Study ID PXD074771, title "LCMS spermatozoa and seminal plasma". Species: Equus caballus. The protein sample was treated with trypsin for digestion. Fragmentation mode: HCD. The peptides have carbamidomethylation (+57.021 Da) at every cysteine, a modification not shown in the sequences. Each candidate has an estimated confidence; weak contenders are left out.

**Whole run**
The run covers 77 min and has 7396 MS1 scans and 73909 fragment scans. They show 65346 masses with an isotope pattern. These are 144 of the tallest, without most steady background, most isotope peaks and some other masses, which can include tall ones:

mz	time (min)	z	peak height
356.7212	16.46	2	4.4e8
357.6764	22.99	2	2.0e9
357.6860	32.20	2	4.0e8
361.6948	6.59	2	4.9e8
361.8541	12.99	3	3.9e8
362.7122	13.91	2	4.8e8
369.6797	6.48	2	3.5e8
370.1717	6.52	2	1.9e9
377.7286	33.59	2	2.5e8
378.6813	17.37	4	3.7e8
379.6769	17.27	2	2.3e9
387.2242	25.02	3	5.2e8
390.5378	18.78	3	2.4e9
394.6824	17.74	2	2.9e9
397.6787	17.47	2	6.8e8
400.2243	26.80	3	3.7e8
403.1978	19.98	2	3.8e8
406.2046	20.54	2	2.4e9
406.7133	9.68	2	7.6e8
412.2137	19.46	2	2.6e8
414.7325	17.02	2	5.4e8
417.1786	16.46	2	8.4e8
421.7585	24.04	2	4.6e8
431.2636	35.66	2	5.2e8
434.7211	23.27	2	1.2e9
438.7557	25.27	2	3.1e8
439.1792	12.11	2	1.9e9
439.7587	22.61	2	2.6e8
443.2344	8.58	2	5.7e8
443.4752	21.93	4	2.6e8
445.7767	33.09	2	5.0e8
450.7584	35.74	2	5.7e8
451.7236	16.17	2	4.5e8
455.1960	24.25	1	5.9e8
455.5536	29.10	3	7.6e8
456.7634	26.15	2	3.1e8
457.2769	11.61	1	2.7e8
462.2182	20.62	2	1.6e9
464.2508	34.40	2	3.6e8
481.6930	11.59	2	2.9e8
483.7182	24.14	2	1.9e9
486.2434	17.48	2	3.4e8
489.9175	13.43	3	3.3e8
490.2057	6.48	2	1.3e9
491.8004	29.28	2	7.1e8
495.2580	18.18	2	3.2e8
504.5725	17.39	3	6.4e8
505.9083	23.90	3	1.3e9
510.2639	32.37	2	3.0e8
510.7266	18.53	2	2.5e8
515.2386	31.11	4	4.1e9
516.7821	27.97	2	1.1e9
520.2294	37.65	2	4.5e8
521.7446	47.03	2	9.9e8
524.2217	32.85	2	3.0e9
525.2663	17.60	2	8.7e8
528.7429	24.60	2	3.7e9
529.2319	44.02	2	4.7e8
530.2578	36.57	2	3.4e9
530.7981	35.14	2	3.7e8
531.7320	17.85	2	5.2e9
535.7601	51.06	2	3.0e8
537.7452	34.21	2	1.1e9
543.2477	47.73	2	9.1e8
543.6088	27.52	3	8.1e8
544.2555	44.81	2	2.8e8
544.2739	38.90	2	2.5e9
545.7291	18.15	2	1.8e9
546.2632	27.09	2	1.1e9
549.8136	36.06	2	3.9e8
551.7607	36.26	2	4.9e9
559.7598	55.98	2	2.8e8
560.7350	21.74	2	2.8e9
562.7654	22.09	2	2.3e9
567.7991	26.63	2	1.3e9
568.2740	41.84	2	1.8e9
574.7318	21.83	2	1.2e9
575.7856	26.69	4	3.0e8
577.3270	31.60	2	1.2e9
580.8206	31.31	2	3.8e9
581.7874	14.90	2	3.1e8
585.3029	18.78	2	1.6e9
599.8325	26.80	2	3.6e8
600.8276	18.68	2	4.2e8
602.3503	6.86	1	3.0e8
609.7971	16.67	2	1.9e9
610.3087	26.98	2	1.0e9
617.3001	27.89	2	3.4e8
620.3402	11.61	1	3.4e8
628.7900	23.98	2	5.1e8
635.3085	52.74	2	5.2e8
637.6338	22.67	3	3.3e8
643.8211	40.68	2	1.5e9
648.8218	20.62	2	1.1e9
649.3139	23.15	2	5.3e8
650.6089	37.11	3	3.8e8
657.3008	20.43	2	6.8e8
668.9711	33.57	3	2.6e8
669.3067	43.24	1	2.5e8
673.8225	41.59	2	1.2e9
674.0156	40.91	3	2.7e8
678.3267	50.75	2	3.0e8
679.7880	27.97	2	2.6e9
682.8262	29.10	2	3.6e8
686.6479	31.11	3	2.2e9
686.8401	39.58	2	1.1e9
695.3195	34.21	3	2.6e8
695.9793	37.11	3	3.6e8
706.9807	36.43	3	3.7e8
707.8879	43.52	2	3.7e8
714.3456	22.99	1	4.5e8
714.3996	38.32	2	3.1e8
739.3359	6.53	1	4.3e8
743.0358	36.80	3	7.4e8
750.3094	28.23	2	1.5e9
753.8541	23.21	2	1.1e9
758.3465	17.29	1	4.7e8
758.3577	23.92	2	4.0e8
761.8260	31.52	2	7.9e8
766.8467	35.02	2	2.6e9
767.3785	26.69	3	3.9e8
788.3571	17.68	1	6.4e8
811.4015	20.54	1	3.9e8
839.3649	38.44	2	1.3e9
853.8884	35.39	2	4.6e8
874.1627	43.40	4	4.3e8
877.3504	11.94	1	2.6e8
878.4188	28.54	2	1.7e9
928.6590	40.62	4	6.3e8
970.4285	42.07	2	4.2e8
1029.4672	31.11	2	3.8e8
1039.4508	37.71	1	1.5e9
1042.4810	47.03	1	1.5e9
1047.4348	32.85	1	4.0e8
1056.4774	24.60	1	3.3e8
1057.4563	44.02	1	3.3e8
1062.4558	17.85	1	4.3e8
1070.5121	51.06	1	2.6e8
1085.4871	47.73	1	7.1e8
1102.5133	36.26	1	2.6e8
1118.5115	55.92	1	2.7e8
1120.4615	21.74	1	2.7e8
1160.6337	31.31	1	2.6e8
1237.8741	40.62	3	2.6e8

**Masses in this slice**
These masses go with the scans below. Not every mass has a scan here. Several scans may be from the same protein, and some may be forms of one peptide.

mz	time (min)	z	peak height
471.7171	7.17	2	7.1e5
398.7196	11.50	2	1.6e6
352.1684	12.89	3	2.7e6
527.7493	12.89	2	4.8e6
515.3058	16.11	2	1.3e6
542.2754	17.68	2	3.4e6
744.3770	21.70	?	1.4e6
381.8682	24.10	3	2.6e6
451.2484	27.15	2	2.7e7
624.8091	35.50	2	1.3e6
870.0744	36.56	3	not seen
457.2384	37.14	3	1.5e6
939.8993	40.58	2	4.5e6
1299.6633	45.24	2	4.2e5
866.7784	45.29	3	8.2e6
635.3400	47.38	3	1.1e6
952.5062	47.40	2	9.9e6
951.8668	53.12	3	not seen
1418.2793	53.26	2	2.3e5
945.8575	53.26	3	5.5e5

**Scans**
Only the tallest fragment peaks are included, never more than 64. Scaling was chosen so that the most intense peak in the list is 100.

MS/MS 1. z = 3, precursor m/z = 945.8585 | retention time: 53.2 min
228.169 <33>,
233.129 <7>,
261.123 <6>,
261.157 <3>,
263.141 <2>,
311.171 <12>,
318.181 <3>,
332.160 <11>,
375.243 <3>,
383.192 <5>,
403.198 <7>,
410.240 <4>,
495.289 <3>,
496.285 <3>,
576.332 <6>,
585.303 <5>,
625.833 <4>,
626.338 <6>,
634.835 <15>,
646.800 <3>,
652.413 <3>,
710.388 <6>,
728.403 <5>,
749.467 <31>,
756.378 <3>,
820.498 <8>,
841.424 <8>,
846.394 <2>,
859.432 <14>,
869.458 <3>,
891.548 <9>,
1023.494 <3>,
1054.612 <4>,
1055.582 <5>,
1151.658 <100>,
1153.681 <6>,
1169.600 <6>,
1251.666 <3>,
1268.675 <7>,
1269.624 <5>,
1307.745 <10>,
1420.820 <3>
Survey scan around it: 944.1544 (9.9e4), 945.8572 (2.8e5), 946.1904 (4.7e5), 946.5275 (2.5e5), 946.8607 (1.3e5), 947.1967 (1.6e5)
Matched peaks: {"652.41": "y(6)", "749.47": "y(7) +P", "375.24": "y(7)^2+", "820.50": "y(8) +A", "891.55": "y(9) +A", "1054.61": "y(10) +Y", "1151.66": "y(11) +P", "576.33": "y(11)^2+", "1307.75": "y(13) +GV", "1420.82": "y(14) +L", "728.40": "b(8)", "859.43": "b(9) +M", "1169.60": "b(12) +PVN", "1268.68": "b(13) +V", "383.19": "b(4)-NH3", "495.29": "b(5)-H2O", "496.29": "b(5)-NH3", "710.39": "b(8)-H2O", "841.42": "b(9)-H2O", "233.13": "int(PY-CO)", "261.12": "int(PY)", "261.16": "int(FL)", "311.17": "int(PVN)", "318.18": "int(FLG)", "332.16": "int(PYA)", "403.20": "int(PYAA)", "410.24": "int(PVNV)"}
ID: QATVLGSAMPVNVFLGVPYAAPPLGPLR
Assignment confidence: very likely, 90%
Not ruled out: n/a
Source protein: Carboxylic ester hydrolase (CES5A, F7C7A8)

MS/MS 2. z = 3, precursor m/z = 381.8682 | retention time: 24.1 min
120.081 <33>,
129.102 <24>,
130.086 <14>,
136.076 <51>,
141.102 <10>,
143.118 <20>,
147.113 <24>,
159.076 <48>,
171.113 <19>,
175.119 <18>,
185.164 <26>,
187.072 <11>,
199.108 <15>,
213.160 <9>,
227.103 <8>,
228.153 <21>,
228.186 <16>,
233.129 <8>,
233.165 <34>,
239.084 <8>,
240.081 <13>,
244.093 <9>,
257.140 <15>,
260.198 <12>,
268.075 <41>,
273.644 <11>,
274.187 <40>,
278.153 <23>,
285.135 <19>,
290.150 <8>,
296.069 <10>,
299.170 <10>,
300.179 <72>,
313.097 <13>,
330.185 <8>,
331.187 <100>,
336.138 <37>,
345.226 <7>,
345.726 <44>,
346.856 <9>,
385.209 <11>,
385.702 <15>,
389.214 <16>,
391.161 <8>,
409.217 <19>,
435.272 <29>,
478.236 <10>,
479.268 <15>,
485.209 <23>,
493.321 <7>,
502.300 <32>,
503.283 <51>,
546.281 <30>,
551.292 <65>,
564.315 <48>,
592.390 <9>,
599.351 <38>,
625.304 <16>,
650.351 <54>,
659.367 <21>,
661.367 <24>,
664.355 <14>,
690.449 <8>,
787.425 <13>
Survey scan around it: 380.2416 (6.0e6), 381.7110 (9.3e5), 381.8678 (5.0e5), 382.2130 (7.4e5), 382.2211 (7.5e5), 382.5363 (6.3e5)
Matched peaks: {"175.12": "y(1) +R", "409.22": "y(3) +AY", "546.28": "y(4) +H", "273.64": "y(4)^2+", "659.37": "y(5) +L", "330.19": "y(5)^2+", "787.43": "y(6) +Q", "479.27": "y(8)^2+ +GL", "187.07": "b(2) +DA", "244.09": "b(3) +G", "385.70": "y(6)-NH3^2+", "159.08": "a(2)", "136.08": "Y immonium"}
ID: DAGLQLHAYR
Assignment confidence: near certain, 99%
Not ruled out: n/a
Source protein: Aspartate aminotransferase, mitochondrial (GOT2, P08907)

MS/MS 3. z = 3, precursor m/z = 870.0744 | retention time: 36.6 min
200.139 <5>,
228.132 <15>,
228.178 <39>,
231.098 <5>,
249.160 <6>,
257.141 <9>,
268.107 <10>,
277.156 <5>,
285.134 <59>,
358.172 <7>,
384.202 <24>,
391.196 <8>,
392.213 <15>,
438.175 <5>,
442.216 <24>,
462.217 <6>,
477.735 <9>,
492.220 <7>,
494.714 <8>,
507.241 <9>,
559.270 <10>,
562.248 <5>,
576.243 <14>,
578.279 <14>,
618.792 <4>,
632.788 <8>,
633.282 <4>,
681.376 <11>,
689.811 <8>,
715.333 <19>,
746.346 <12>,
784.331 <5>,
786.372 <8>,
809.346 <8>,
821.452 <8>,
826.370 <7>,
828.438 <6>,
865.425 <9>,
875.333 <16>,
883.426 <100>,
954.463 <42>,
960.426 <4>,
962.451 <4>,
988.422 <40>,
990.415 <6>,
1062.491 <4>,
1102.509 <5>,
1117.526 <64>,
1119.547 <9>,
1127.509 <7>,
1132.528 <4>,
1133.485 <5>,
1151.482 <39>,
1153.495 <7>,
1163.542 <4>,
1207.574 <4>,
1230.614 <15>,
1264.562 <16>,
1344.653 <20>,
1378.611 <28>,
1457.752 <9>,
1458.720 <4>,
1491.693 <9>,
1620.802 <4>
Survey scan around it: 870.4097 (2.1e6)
Matched peaks: {"392.21": "y(4)", "507.24": "y(5) +D", "578.28": "y(6) +A", "715.33": "y(7) +H", "358.17": "y(7)^2+", "786.37": "y(8) +A", "883.43": "y(9) +P", "442.22": "y(9)^2+", "954.46": "y(10) +A", "477.74": "y(10)^2+", "1117.53": "y(11) +Y", "559.27": "y(11)^2+", "1230.61": "y(12) +I", "1344.65": "y(13) +N", "1457.75": "y(14) +L", "1620.80": "y(15) +Y", "285.13": "b(2) +FH", "384.20": "b(3) +V", "875.33": "b(7)", "438.18": "b(7)^2+", "988.42": "b(8) +L", "494.71": "b(8)^2+", "1151.48": "b(9) +Y", "576.24": "b(9)^2+", "1264.56": "b(10) +L", "632.79": "b(10)^2+", "1378.61": "b(11) +N", "689.81": "b(11)^2+", "1491.69": "b(12) +I", "746.35": "b(12)^2+", "865.43": "y(9)-H2O", "257.14": "a(2)", "960.43": "a(8)", "200.14": "int(LN-CO)", "228.13": "int(LN)", "249.16": "int(LY-CO)", "277.16": "int(LY)", "391.20": "int(YLN)", "492.22": "int(PAHAD)"}
ID: FHVSEDCLYLNIYAPAHADTGSK
Assignment confidence: near certain, 99%
Not ruled out: n/a
Source protein: Carboxylic ester hydrolase (CES5A, F7C7A8)

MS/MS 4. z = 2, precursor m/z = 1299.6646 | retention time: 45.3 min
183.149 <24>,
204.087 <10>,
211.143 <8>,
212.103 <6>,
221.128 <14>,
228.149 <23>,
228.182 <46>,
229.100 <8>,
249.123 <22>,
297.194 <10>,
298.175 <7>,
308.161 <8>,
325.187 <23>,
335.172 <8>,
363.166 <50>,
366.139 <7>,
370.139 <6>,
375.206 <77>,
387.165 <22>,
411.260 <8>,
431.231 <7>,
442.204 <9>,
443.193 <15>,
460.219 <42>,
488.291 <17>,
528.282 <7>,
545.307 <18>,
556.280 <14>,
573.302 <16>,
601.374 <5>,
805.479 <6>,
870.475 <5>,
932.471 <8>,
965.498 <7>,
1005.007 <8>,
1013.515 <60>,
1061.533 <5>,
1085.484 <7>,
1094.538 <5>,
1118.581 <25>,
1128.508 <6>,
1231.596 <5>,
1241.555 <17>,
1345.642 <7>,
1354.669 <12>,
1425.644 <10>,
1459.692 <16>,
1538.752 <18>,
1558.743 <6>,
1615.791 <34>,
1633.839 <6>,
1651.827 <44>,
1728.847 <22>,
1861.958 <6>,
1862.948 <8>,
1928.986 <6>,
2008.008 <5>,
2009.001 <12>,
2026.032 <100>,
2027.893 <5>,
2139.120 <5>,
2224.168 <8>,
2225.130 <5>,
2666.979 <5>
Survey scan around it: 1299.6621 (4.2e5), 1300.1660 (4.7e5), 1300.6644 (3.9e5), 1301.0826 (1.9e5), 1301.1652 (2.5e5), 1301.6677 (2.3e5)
Matched peaks: {"375.21": "y(3) +PMK", "488.29": "y(4) +L", "601.37": "y(5) +L", "965.50": "y(8) +CGF", "1094.54": "y(9) +E", "1231.60": "y(10) +H", "1345.64": "y(11) +N", "1459.69": "y(12) +N", "1558.74": "y(13) +V", "1615.79": "y(14) +G", "1728.85": "y(15) +I", "1928.99": "y(17) +SI", "2026.03": "y(18) +P", "1013.52": "y(18)^2+", "2139.12": "y(19) +I", "1118.58": "y(20)^2+ +P", "249.12": "b(2) +TF", "363.17": "b(3) +N", "460.22": "b(4) +P", "573.30": "b(5) +I", "870.48": "b(8) +PSI", "1633.84": "b(15)", "2008.01": "y(18)-H2O", "2009.00": "y(18)-NH3", "1005.01": "y(18)-NH3^2+", "1061.53": "y(19)-NH3^2+", "442.20": "b(4)-H2O", "443.19": "b(4)-NH3", "556.28": "b(5)-NH3", "221.13": "a(2)", "335.17": "a(3)", "545.31": "a(5)", "183.15": "int(PI-CO)", "211.14": "int(PI)", "212.10": "int(NP)", "229.10": "int(PM)", "298.18": "int(IPS)", "325.19": "int(NPI)", "411.26": "int(IPSI)"}
ID: TFNPIPSIIGVNNHECGFLLPMK
Assignment confidence: near certain, 99%
Not ruled out: n/a
Source protein: Carboxylic ester hydrolase (CES5A, F7C7A8)

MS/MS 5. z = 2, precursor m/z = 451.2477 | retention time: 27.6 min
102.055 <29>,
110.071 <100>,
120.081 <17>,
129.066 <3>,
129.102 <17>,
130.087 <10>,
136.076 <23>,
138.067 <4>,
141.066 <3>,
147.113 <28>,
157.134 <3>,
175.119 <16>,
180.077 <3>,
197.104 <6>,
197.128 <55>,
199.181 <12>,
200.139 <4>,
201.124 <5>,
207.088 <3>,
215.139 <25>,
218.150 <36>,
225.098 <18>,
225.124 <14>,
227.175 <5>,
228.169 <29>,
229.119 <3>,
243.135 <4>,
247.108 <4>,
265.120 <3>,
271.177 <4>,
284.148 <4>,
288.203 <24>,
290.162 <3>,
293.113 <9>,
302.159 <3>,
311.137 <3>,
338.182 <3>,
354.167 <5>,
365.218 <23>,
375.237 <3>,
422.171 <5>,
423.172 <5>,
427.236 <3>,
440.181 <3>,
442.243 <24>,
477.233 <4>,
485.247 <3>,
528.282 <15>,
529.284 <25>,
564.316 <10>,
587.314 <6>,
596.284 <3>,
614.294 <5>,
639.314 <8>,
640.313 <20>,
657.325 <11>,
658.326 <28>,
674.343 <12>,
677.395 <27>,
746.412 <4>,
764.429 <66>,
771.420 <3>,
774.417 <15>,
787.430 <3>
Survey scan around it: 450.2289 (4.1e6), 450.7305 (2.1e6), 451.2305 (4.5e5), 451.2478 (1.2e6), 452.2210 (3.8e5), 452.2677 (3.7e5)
Matched peaks: {"175.12": "y(1) +R", "288.20": "y(2) +I", "564.32": "y(4) +FE", "677.40": "y(5) +L", "764.43": "y(6) +S", "225.10": "b(2) +HS", "338.18": "b(3) +L", "485.25": "b(4) +F", "614.29": "b(5) +E", "271.18": "y(2)-NH3", "746.41": "y(6)-H2O", "207.09": "b(2)-H2O", "596.28": "b(5)-H2O", "197.10": "a(2)", "442.24": "parent-H2O^2+", "477.23": "int(SLFE)", "102.06": "E immonium", "110.07": "H immonium", "120.08": "F immonium"}
ID: HSLFEIR
Assignment confidence: near certain, 99%
Not ruled out: n/a
Source protein: Carboxylic ester hydrolase (CES5A, F7C7A8)

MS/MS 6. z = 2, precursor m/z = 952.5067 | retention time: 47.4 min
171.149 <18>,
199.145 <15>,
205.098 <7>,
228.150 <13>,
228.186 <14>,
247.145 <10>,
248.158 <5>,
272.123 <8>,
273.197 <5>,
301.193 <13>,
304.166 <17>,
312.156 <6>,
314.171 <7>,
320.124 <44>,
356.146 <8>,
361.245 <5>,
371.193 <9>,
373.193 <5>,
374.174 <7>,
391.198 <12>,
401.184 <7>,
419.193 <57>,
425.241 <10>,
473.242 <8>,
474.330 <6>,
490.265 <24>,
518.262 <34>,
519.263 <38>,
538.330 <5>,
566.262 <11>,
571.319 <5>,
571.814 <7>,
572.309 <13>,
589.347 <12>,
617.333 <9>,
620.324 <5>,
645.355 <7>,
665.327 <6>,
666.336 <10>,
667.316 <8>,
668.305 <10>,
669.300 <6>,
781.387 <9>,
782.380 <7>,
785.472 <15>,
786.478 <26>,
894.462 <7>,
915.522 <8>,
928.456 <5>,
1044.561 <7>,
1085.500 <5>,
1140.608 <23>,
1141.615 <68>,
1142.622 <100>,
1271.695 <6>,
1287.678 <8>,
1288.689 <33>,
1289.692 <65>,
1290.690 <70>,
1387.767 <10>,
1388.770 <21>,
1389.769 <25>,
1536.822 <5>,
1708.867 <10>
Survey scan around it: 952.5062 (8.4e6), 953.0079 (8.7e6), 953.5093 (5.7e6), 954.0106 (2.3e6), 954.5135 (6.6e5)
Matched peaks: {"248.16": "y(2) +TK", "361.25": "y(3) +L", "474.33": "y(4) +L", "589.35": "y(5) +D", "785.47": "y(7) +PV", "1140.61": "y(10) +PEE", "1287.68": "y(11) +F", "199.15": "b(2) +VV", "314.17": "b(3) +D", "371.19": "b(4) +G", "518.26": "b(5) +F", "617.33": "b(6) +V", "894.46": "y(16)-NH3^2+", "171.15": "a(2)", "490.27": "a(5)"}
ID: VVDGFVFPEEPVDLLTK
Assignment confidence: near certain, 99%
Not ruled out: n/a
Source protein: Carboxylic ester hydrolase (CES5A, F7C7A8)

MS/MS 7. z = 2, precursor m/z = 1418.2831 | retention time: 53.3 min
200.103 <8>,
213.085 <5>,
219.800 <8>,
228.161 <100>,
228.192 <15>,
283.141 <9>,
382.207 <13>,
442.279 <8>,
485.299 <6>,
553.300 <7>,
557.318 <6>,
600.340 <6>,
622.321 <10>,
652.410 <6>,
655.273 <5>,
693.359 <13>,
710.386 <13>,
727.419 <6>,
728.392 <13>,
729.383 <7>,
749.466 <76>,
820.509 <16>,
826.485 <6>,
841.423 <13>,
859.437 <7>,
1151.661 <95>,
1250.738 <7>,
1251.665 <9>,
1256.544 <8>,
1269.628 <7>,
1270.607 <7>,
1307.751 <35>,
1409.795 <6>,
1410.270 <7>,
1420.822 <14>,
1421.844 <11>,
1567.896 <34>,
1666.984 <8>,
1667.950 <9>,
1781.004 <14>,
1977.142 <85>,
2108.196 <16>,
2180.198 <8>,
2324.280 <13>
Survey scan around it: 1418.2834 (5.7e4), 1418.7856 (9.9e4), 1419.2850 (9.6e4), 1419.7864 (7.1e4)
Same neutral mass as scan 1, at another charge and at about the same time. Recurring here: that scan's b(8), b(9), y(6), y(7), y(8), y(11), y(13) and y(14).
Matched peaks: {"442.28": "y(4)", "652.41": "y(6) +PL", "749.47": "y(7) +P", "820.51": "y(8) +A", "1151.66": "y(11) +PYA", "1250.74": "y(12) +V", "1307.75": "y(13) +G", "1420.82": "y(14) +L", "1567.90": "y(15) +F", "1666.98": "y(16) +V", "1781.00": "y(17) +N", "1977.14": "y(19) +PV", "2108.20": "y(20) +M", "200.10": "b(2) +QA", "728.39": "b(8)", "859.44": "b(9) +M", "283.14": "b(3)-H2O", "382.21": "b(4)-H2O", "553.30": "b(6)-NH3", "710.39": "b(8)-H2O", "841.42": "b(9)-H2O", "1251.67": "b(13)-NH3", "1409.80": "parent-NH3^2+"}
ID: QATVLGSAMPVNVFLGVPYAAPPLGPLR
Assignment confidence: near certain, 99%
Not ruled out: n/a
Source protein: Carboxylic ester hydrolase (CES5A, F7C7A8)

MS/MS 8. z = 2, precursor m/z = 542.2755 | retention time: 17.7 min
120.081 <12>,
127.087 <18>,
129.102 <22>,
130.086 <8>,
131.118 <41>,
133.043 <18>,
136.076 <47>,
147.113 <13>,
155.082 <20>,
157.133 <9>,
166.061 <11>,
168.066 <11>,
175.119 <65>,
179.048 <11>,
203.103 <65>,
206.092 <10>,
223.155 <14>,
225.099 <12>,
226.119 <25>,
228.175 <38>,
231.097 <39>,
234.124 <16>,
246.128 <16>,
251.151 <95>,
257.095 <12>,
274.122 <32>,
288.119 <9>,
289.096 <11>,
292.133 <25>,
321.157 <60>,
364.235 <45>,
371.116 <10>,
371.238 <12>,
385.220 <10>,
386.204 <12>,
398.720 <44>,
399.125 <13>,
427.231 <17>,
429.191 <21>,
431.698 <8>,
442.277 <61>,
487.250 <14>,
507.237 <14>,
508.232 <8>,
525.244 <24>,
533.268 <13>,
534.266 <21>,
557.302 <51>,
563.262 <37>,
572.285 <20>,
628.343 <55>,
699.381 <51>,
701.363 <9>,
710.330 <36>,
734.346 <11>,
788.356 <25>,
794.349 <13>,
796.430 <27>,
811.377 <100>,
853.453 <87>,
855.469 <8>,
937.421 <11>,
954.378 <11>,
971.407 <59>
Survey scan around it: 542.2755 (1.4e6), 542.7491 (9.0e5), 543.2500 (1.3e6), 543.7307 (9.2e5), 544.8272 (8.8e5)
Matched peaks: {"175.12": "y(1) +R", "371.24": "y(3) +PV", "442.28": "y(4) +A", "557.30": "y(5) +D", "628.34": "y(6) +A", "699.38": "y(7) +A", "796.43": "y(8) +P", "398.72": "y(8)^2+", "853.45": "y(9) +G", "427.23": "y(9)^2+", "231.10": "b(2) +TE", "288.12": "b(3) +G", "203.10": "a(2)", "533.27": "parent-H2O^2+", "226.12": "int(GPA)"}
ID: TEGPAADAPVR
Assignment confidence: near certain, 99%
Not ruled out: n/a
Source protein: Carboxylic ester hydrolase (CES5A, F7C7A8)

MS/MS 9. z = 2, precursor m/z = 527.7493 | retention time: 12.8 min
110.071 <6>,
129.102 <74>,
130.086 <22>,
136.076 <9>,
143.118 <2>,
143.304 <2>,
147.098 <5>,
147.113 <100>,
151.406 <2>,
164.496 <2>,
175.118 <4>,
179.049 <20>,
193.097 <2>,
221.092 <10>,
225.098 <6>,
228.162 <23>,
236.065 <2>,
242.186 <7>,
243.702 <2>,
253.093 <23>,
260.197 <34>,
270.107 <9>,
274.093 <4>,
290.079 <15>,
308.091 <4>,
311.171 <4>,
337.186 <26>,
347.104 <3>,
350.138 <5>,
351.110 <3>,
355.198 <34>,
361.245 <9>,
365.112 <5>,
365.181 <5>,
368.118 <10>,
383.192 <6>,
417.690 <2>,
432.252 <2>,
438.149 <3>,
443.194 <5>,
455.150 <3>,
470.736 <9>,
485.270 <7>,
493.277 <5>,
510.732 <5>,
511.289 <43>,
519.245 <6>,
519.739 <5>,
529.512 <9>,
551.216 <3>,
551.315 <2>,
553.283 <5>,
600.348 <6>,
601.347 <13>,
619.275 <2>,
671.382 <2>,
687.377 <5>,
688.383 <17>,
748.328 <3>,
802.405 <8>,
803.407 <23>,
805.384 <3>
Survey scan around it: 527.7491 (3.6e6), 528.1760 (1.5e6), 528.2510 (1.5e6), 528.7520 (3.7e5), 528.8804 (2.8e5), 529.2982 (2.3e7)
Matched peaks: {"175.12": "y(1) +R", "432.25": "y(4) +GSI", "600.35": "y(6) +PA", "687.38": "y(7) +S", "802.41": "y(8) +D", "253.09": "b(2) +DH", "368.12": "b(3) +D", "455.15": "b(4) +S", "225.10": "a(2)", "110.07": "H immonium"}
ID: DHDSPAGSIR
Assignment confidence: very likely, 90%
Not ruled out: n/a
Source protein: ATPase inhibitor, mitochondrial (ATP5IF1, F6ZXT0)

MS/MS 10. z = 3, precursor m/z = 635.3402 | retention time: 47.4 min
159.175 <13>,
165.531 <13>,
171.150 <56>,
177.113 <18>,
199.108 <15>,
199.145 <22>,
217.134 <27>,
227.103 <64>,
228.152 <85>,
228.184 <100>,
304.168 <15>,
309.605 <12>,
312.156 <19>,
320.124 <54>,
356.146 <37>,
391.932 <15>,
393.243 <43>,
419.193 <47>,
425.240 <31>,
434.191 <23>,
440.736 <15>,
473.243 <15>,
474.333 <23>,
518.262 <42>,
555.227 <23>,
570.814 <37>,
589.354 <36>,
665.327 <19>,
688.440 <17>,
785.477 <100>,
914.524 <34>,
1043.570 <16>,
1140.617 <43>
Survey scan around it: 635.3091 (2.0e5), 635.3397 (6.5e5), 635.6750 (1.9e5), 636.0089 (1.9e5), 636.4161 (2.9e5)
Same neutral mass as scan 6, in a different charge state and at about the same time. Recurring here: scan 6's b(2), b(5), y(4), y(5), y(7) and y(10).
Matched peaks: {"474.33": "y(4)", "589.35": "y(5) +D", "785.48": "y(7) +PV", "393.24": "y(7)^2+", "914.52": "y(8) +E", "1043.57": "y(9) +E", "1140.62": "y(10) +P", "570.81": "y(10)^2+", "199.15": "b(2) +VV", "518.26": "b(5) +DGF", "171.15": "a(2)", "199.11": "int(PE-CO)", "227.10": "int(PE)", "304.17": "int(GFV)", "312.16": "int(PVD)", "320.12": "int(DGF)", "356.15": "int(PEE)", "419.19": "int(VDGF)", "425.24": "int(PVDL)", "473.24": "int(VFPE)"}
ID: VVDGFVFPEEPVDLLTK
Assignment confidence: near certain, 99%
Not ruled out: n/a
Source protein: Carboxylic ester hydrolase (CES5A, F7C7A8)

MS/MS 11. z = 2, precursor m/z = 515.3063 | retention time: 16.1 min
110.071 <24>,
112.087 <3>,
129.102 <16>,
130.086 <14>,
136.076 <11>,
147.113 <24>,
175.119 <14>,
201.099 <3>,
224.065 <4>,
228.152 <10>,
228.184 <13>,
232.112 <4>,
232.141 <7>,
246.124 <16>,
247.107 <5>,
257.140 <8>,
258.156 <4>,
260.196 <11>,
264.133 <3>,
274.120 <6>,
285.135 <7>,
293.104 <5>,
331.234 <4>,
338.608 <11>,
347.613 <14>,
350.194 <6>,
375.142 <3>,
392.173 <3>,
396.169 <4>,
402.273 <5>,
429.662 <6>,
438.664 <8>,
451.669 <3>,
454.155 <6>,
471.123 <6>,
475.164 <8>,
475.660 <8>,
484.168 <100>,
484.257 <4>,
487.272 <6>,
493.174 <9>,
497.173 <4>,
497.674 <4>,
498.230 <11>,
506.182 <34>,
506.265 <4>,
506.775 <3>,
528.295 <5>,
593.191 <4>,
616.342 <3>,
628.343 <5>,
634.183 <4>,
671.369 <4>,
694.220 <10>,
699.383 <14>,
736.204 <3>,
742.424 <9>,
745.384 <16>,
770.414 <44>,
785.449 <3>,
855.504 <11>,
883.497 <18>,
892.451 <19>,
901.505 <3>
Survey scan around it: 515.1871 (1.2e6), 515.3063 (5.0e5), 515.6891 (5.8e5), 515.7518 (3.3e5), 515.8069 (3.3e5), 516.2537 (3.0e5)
Matched peaks: {"147.11": "y(1) +K", "260.20": "y(2) +L", "331.23": "y(3) +A", "402.27": "y(4) +A", "258.16": "b(2) +TR", "628.34": "b(5) +EQL", "699.38": "b(6) +A", "350.19": "b(6)^2+", "770.41": "b(7) +A", "883.50": "b(8) +L", "129.10": "y(1)-H2O", "130.09": "y(1)-NH3", "498.23": "b(4)-NH3", "742.42": "a(7)", "855.50": "a(8)", "112.09": "R-NH3 immonium"}
ID: TREQLAALK
Assignment confidence: near certain, 99%
Not ruled out: n/a
Source protein: ATPase inhibitor, mitochondrial (ATP5IF1, F6ZXT0)

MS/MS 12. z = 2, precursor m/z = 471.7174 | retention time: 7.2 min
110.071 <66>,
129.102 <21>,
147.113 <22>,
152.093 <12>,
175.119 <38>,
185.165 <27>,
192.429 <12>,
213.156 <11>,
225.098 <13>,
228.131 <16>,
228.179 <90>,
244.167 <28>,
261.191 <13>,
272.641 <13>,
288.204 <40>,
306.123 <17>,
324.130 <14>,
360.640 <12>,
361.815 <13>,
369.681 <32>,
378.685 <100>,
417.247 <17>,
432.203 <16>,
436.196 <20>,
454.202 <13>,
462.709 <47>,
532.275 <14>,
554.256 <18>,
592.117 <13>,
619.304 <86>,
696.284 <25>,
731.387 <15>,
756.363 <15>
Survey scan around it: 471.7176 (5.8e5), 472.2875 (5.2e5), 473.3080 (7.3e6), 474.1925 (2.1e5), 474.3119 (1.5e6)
Matched peaks: {"175.12": "y(1) +R", "288.20": "y(2) +I", "417.25": "y(3) +E", "532.28": "y(4) +D", "619.30": "y(5) +S", "756.36": "y(6) +H", "378.69": "y(6)^2+", "436.20": "y(7)^2+ +D", "324.13": "b(3) +ADH", "369.68": "y(6)-H2O^2+", "306.12": "b(3)-H2O", "462.71": "parent-H2O^2+", "225.10": "int(HS)", "110.07": "H immonium"}
ID: ADHSDEIR
Assignment confidence: near certain, 99%
Not ruled out: n/a
Source protein: Carboxylic ester hydrolase (CES5A, F7C7A8)

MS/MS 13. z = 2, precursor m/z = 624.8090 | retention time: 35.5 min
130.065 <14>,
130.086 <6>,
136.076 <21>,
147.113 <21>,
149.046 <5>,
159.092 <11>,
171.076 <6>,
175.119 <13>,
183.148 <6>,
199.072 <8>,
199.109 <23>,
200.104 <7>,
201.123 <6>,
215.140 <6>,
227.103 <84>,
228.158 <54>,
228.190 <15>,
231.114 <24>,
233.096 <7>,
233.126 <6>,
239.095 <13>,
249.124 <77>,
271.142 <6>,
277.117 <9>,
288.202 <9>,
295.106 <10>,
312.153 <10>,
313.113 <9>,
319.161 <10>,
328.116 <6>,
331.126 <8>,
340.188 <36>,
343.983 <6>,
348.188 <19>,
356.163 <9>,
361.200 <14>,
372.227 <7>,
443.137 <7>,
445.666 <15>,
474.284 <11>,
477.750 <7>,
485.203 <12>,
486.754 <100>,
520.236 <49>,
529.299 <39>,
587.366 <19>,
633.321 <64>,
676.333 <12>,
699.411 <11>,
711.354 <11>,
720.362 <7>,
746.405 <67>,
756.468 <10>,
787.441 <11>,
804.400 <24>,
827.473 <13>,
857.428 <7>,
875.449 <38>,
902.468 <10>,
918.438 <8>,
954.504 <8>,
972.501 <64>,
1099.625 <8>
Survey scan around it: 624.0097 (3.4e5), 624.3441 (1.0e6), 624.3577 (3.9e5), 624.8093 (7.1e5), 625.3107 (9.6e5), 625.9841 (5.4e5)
Matched peaks: {"147.11": "y(1) +K", "348.19": "y(3) +SN", "520.24": "y(5) +GD", "633.32": "y(6) +L", "746.41": "y(7) +I", "875.45": "y(8) +E", "972.50": "y(9) +P", "486.75": "y(9)^2+", "277.12": "b(2) +EF", "130.09": "y(1)-NH3", "477.75": "y(9)-H2O^2+", "356.16": "b(3)-H2O", "485.20": "b(4)-H2O", "249.12": "a(2)", "199.11": "int(PE-CO)", "227.10": "int(PE)", "340.19": "int(PEI)"}
ID: EFPEILGDSNK
Assignment confidence: near certain, 99%
Not ruled out: n/a
Source protein: Carboxylic ester hydrolase (CES5A, F7C7A8)

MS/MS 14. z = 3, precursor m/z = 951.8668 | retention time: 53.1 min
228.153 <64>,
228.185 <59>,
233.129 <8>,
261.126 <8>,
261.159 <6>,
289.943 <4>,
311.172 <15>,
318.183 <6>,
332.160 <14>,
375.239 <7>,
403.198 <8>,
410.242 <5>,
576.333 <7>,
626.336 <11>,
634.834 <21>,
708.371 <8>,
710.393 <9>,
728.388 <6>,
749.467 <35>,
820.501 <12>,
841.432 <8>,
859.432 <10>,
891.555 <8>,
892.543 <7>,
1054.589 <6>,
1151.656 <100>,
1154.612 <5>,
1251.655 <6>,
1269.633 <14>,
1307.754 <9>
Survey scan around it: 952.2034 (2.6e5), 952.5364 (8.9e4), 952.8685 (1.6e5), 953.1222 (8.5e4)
Matched peaks: {"749.47": "y(7)", "375.24": "y(7)^2+", "820.50": "y(8) +A", "891.56": "y(9) +A", "1054.59": "y(10) +Y", "1151.66": "y(11) +P", "576.33": "y(11)^2+", "1307.75": "y(13) +GV", "728.39": "b(8)", "710.39": "b(8)-H2O", "233.13": "int(PY-CO)", "261.13": "int(PY)", "261.16": "int(FL)", "311.17": "int(PVN)", "318.18": "int(FLG)", "332.16": "int(PYA)", "403.20": "int(PYAA)", "410.24": "int(PVNV)"}
ID: QATVLGSAM[Oxidation]PVNVFLGVPYAAPPLGPLR via the M+2 peak
Assignment confidence: toss-up, 45%
Not ruled out: QATVLGSAMP[Oxidation]VNVFLGVPYAAPPLGPLR via the M+2 peak - toss-up, 40%
These differ only in where the modification sits.
Source protein: Carboxylic ester hydrolase (CES5A, F7C7A8)

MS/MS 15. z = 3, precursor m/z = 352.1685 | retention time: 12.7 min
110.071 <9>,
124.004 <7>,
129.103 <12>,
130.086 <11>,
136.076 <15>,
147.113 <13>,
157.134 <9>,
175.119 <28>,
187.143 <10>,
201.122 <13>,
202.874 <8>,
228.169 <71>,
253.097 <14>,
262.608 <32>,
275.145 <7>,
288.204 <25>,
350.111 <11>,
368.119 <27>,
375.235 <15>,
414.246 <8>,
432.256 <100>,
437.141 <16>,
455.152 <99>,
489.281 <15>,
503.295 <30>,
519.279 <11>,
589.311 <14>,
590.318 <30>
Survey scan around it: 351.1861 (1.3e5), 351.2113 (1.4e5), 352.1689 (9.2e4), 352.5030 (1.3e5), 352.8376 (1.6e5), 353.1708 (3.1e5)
Same neutral mass as scan 9, in a different charge state and at about the same time. Recurring here: scan 9's b(2), b(3), b(4), y(1) and y(4).
Matched peaks: {"175.12": "y(1) +R", "288.20": "y(2) +I", "375.24": "y(3) +S", "432.26": "y(4) +G", "503.30": "y(5) +A", "253.10": "b(2) +DH", "368.12": "b(3) +D", "455.15": "b(4) +S", "414.25": "y(4)-H2O", "350.11": "b(3)-H2O", "437.14": "b(4)-H2O", "201.12": "int(SI)", "110.07": "H immonium"}
ID: DHDSPAGSIR
Assignment confidence: near certain, 99%
Not ruled out: n/a
Source protein: ATPase inhibitor, mitochondrial (ATP5IF1, F6ZXT0)

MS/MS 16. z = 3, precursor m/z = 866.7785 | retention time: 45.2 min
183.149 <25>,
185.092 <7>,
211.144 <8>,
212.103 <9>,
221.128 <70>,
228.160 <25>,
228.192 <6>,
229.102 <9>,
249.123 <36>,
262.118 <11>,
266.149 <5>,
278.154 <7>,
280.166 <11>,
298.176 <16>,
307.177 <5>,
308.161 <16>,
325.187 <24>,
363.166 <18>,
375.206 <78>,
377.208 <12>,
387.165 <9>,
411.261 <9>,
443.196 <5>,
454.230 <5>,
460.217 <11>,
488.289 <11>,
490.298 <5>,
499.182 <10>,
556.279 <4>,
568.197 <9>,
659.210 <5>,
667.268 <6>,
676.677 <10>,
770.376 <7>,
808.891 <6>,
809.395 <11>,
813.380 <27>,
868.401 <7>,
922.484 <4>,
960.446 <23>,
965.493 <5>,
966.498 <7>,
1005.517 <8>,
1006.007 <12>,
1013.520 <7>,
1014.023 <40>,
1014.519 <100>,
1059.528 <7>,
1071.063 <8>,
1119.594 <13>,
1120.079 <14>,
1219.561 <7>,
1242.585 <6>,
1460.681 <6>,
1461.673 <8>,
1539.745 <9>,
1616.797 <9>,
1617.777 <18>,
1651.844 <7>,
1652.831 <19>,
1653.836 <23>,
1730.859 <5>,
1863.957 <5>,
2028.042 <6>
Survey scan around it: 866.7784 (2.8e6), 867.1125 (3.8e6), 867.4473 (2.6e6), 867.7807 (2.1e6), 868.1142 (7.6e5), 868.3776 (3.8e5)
Same neutral mass as scan 4, in a different charge state and at about the same time. The peaks in common include that scan's b(2), b(3), b(4), y(3), y(4), y(8) and y(18)^2+.
Matched peaks: {"278.15": "y(2) +MK", "375.21": "y(3) +P", "488.29": "y(4) +L", "965.49": "y(8)", "1013.52": "y(18)^2+", "249.12": "b(2) +TF", "363.17": "b(3) +N", "460.22": "b(4) +P", "443.20": "b(4)-NH3", "556.28": "b(5)-NH3", "1616.80": "b(15)-NH3", "221.13": "a(2)", "280.17": "int(IPS-H2O)", "298.18": "int(IPS)", "325.19": "int(NPI)", "411.26": "int(IPSI)"}
ID: TFNPIPSIIGVNNHECGFLLPMK
Assignment confidence: very likely, 90%
Not ruled out: n/a
Source protein: Carboxylic ester hydrolase (CES5A, F7C7A8)

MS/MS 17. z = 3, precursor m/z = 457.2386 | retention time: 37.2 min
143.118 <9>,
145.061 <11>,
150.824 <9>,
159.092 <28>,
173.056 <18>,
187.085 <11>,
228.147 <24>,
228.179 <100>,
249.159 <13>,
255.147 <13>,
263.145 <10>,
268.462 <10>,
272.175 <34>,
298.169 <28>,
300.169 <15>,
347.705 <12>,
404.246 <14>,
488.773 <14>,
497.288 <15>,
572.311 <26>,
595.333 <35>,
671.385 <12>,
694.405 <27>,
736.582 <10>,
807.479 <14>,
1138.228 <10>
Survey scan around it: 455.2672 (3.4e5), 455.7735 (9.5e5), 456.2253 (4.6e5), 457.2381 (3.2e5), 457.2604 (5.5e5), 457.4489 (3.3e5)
Matched peaks: {"272.18": "y(2) +PR", "595.33": "y(5) +HSV", "298.17": "y(5)^2+", "694.41": "y(6) +V", "347.71": "y(6)^2+", "807.48": "y(7) +L", "404.25": "y(7)^2+", "497.29": "y(8)^2+ +W", "173.06": "b(2) +DG", "255.15": "y(2)-NH3", "488.77": "y(8)-NH3^2+", "145.06": "a(2)", "300.17": "int(WL)", "159.09": "W immonium"}
ID: DGGFWLVHSVPR
Assignment confidence: near certain, 99%
Not ruled out: n/a
Source protein: Deoxyribonuclease-2-alpha (DNASE2, F7BNI3)

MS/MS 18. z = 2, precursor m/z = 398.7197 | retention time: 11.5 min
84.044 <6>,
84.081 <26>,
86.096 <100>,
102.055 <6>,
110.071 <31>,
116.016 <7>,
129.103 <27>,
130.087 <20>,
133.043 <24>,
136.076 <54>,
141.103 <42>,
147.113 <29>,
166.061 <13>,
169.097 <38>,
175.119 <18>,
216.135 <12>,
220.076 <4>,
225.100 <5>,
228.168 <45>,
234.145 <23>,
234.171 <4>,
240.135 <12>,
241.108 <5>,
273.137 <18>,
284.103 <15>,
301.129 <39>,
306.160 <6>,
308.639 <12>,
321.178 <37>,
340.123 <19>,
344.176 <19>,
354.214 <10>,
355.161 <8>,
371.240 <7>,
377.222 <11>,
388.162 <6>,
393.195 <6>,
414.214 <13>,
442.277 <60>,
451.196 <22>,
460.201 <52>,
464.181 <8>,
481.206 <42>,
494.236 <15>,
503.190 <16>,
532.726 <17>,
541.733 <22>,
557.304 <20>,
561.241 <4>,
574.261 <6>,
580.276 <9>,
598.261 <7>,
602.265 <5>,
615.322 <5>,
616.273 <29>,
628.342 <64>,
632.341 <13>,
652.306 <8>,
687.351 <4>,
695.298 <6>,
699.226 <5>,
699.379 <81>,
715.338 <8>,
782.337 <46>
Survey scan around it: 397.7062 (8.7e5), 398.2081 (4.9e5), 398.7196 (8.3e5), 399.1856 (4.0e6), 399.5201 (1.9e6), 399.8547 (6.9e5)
Compared with scan 8, the neutral mass is about 287.11 Da lighter. The peaks in common include scan 8's y(1), y(3), y(4), y(5), y(6) and y(7).
Matched peaks: {"175.12": "y(1) +R", "371.24": "y(3) +PV", "442.28": "y(4) +A", "557.30": "y(5) +D", "628.34": "y(6) +A", "699.38": "y(7) +A", "169.10": "b(2) +PA", "240.14": "b(3) +A", "355.16": "b(4) +D", "354.21": "y(3)-NH3", "306.16": "y(6)-NH3^2+", "141.10": "a(2)"}
ID: PAADAPVR
Assignment confidence: near certain, 99%
Not ruled out: n/a
Source protein: Carboxylic ester hydrolase (CES5A, F7C7A8)

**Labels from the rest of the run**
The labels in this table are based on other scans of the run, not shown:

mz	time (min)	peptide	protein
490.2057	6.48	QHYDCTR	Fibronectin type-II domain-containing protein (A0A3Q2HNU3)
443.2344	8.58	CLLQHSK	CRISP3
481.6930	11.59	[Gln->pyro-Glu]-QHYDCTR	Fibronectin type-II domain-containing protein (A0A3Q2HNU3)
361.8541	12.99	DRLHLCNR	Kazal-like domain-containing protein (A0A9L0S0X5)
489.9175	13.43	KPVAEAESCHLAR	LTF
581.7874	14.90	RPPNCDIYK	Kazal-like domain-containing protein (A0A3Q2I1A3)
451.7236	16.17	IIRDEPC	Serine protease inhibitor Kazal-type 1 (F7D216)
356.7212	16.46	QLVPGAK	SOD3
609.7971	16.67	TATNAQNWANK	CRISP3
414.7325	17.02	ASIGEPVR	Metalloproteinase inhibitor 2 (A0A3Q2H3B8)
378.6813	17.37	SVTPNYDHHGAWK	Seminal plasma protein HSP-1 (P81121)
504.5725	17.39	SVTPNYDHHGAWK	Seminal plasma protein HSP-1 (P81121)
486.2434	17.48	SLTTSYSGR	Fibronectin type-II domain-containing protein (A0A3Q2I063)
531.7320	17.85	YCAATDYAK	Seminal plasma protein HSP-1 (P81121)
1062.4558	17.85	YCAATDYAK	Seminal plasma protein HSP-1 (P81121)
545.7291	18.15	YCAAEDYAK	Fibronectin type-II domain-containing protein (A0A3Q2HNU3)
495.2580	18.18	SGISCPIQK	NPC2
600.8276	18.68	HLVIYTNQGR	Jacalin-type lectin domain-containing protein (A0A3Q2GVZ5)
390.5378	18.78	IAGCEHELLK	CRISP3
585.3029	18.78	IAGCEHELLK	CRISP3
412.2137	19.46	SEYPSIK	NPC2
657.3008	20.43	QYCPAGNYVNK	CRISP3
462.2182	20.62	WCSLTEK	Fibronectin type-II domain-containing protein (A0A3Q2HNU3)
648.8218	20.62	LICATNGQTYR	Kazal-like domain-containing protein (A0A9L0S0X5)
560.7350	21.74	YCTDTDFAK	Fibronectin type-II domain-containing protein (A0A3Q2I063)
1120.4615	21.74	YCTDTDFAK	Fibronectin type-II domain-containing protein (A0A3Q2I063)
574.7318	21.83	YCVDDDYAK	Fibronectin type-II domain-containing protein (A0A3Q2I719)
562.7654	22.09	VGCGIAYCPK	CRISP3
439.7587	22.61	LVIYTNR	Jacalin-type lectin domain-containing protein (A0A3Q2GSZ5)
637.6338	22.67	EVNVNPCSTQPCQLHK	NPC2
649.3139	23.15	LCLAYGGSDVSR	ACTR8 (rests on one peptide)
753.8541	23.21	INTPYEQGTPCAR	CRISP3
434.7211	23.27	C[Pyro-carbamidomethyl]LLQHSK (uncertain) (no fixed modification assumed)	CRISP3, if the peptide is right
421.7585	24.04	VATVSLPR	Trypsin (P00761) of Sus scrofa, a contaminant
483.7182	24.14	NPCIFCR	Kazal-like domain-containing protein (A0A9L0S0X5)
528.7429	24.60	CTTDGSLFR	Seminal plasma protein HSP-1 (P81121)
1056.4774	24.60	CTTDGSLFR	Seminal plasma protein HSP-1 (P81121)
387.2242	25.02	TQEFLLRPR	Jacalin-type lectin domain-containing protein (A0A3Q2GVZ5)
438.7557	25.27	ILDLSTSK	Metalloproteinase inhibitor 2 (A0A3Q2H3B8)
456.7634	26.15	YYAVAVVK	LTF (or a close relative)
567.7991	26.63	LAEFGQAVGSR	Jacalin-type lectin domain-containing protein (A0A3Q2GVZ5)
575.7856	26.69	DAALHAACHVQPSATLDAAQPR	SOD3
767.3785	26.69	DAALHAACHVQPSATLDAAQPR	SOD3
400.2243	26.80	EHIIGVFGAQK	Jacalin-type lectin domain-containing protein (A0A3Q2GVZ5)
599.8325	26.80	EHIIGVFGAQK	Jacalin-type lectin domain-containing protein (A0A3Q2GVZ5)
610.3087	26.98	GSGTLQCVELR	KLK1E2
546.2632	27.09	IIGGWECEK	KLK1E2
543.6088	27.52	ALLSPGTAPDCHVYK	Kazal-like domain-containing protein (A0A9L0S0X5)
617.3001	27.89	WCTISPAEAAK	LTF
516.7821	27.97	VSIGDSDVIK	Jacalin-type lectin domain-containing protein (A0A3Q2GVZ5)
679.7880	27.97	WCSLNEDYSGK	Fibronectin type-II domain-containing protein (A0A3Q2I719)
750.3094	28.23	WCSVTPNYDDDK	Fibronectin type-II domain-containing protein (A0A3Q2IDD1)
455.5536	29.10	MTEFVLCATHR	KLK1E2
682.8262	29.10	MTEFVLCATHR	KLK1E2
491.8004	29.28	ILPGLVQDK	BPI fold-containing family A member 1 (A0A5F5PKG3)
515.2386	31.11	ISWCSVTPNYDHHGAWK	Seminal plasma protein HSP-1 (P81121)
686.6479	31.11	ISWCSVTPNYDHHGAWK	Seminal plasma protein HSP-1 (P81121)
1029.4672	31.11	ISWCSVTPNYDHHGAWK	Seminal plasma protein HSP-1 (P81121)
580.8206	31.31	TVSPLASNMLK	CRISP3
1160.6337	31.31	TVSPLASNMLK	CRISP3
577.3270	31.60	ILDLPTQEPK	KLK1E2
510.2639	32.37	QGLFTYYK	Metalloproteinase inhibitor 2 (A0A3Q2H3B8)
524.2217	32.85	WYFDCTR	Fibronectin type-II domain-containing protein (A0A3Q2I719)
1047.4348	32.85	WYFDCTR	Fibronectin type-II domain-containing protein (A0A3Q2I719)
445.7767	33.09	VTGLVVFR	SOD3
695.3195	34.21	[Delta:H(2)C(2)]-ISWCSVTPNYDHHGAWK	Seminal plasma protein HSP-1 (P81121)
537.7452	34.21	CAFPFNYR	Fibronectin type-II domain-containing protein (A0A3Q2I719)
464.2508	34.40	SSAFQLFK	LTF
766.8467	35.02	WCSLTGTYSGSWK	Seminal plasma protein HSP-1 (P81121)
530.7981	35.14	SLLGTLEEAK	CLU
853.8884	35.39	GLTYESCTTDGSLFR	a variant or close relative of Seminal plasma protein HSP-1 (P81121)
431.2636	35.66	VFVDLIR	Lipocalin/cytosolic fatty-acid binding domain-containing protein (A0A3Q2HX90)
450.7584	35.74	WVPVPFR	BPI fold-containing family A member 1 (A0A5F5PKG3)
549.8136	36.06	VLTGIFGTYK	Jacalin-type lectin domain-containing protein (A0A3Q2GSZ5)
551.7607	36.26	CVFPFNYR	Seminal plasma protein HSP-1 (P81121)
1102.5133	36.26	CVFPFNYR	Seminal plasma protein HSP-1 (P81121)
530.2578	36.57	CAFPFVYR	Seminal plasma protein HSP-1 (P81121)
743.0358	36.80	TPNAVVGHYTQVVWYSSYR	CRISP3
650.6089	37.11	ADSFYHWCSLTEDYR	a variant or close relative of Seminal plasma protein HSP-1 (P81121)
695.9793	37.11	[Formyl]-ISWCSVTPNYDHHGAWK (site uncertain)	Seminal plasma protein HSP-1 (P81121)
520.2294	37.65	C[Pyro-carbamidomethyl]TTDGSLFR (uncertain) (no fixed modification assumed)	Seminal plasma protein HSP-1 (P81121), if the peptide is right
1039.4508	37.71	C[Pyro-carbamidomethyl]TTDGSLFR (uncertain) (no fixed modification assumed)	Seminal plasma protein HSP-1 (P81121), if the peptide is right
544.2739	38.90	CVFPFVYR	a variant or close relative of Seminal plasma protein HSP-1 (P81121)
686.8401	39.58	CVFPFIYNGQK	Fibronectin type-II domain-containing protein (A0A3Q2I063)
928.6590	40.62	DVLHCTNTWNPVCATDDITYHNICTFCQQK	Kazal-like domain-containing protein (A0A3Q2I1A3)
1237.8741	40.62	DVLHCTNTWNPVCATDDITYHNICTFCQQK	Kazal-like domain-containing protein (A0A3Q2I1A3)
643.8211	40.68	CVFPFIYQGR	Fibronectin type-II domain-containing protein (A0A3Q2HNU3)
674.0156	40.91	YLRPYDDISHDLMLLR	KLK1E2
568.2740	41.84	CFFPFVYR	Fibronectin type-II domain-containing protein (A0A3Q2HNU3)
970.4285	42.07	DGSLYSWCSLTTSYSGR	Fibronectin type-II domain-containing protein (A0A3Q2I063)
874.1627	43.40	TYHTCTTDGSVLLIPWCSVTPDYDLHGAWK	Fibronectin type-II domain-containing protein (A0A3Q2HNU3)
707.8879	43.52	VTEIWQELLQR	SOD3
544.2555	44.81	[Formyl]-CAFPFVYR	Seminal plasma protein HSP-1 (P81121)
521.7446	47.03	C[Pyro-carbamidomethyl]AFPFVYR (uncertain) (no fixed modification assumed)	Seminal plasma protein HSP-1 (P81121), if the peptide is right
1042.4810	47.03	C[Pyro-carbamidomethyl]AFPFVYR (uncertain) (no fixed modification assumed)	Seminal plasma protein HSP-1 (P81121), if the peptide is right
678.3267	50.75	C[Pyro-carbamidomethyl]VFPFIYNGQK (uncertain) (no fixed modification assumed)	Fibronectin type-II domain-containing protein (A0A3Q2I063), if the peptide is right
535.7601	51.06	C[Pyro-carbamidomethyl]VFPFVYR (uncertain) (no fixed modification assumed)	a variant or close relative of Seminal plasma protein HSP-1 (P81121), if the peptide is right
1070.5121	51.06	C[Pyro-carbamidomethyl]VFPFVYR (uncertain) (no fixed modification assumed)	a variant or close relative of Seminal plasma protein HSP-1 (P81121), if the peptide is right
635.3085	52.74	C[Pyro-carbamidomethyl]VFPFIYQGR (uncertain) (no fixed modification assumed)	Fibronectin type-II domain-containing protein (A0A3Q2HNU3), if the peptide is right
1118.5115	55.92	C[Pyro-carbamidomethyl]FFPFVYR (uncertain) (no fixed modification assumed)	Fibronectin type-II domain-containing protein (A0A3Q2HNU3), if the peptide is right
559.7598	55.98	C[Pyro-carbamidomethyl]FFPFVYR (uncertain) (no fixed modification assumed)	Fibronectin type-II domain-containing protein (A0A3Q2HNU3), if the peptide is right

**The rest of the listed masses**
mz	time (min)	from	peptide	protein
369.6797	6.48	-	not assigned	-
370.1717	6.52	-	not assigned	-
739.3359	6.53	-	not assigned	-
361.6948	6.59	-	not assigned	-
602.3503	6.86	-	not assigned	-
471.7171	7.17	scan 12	ADHSDEIR	CES5A
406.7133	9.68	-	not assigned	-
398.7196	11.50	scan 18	PAADAPVR	CES5A
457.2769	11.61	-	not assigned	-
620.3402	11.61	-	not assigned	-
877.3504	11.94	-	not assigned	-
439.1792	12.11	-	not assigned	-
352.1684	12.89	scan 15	DHDSPAGSIR	ATP5IF1
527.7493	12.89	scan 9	DHDSPAGSIR	ATP5IF1
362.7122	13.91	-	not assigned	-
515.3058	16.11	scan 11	TREQLAALK	ATP5IF1
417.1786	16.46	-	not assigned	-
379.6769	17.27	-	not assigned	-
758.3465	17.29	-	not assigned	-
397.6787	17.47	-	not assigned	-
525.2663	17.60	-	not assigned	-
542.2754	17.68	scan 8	TEGPAADAPVR	CES5A
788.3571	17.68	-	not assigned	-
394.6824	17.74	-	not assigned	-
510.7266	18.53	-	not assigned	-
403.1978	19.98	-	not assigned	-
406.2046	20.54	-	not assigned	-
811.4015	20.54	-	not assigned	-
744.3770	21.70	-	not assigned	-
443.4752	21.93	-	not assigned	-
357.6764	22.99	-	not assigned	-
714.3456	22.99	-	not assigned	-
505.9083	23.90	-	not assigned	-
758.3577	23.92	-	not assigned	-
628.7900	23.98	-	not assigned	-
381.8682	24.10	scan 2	DAGLQLHAYR	GOT2
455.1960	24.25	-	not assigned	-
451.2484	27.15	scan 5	HSLFEIR	CES5A
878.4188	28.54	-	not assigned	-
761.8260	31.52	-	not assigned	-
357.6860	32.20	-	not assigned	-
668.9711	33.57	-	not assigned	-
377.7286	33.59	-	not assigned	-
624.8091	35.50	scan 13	EFPEILGDSNK	CES5A
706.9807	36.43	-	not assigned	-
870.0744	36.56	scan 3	FHVSEDCLYLNIYAPAHADTGSK	CES5A
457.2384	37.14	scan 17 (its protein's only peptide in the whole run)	DGGFWLVHSVPR	DNASE2 (rests on one peptide)
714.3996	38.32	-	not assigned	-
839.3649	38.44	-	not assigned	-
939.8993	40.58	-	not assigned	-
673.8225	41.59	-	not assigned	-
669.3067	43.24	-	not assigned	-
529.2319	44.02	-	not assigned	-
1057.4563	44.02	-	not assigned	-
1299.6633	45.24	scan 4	TFNPIPSIIGVNNHECGFLLPMK	CES5A
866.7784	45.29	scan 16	TFNPIPSIIGVNNHECGFLLPMK	CES5A
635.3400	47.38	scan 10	VVDGFVFPEEPVDLLTK	CES5A
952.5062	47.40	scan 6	VVDGFVFPEEPVDLLTK	CES5A
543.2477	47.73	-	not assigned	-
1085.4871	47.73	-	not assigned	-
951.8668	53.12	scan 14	QATVLGSAM[Oxidation]PVNVFLGVPYAAPPLGPLR via the M+2 peak (site uncertain)	CES5A
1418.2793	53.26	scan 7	QATVLGSAMPVNVFLGVPYAAPPLGPLR	CES5A
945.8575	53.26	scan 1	QATVLGSAMPVNVFLGVPYAAPPLGPLR	CES5A

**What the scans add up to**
- Scans 1, 3, 4, 5, 6, 7, 8, 10, 12, 13, 14, 16 and 18: 9 peptides of Carboxylic ester hydrolase (CES5A, F7C7A8). These scans cover residues 23-33, 44-71, 115-137, 313-329, 331-364, 394-400 and 452-459 of its 575 residues.
- Scans 9, 11 and 15: 2 peptides of ATPase inhibitor, mitochondrial (ATP5IF1, F6ZXT0). These scans cover residues 32-41 and 63-71 of its 108 residues.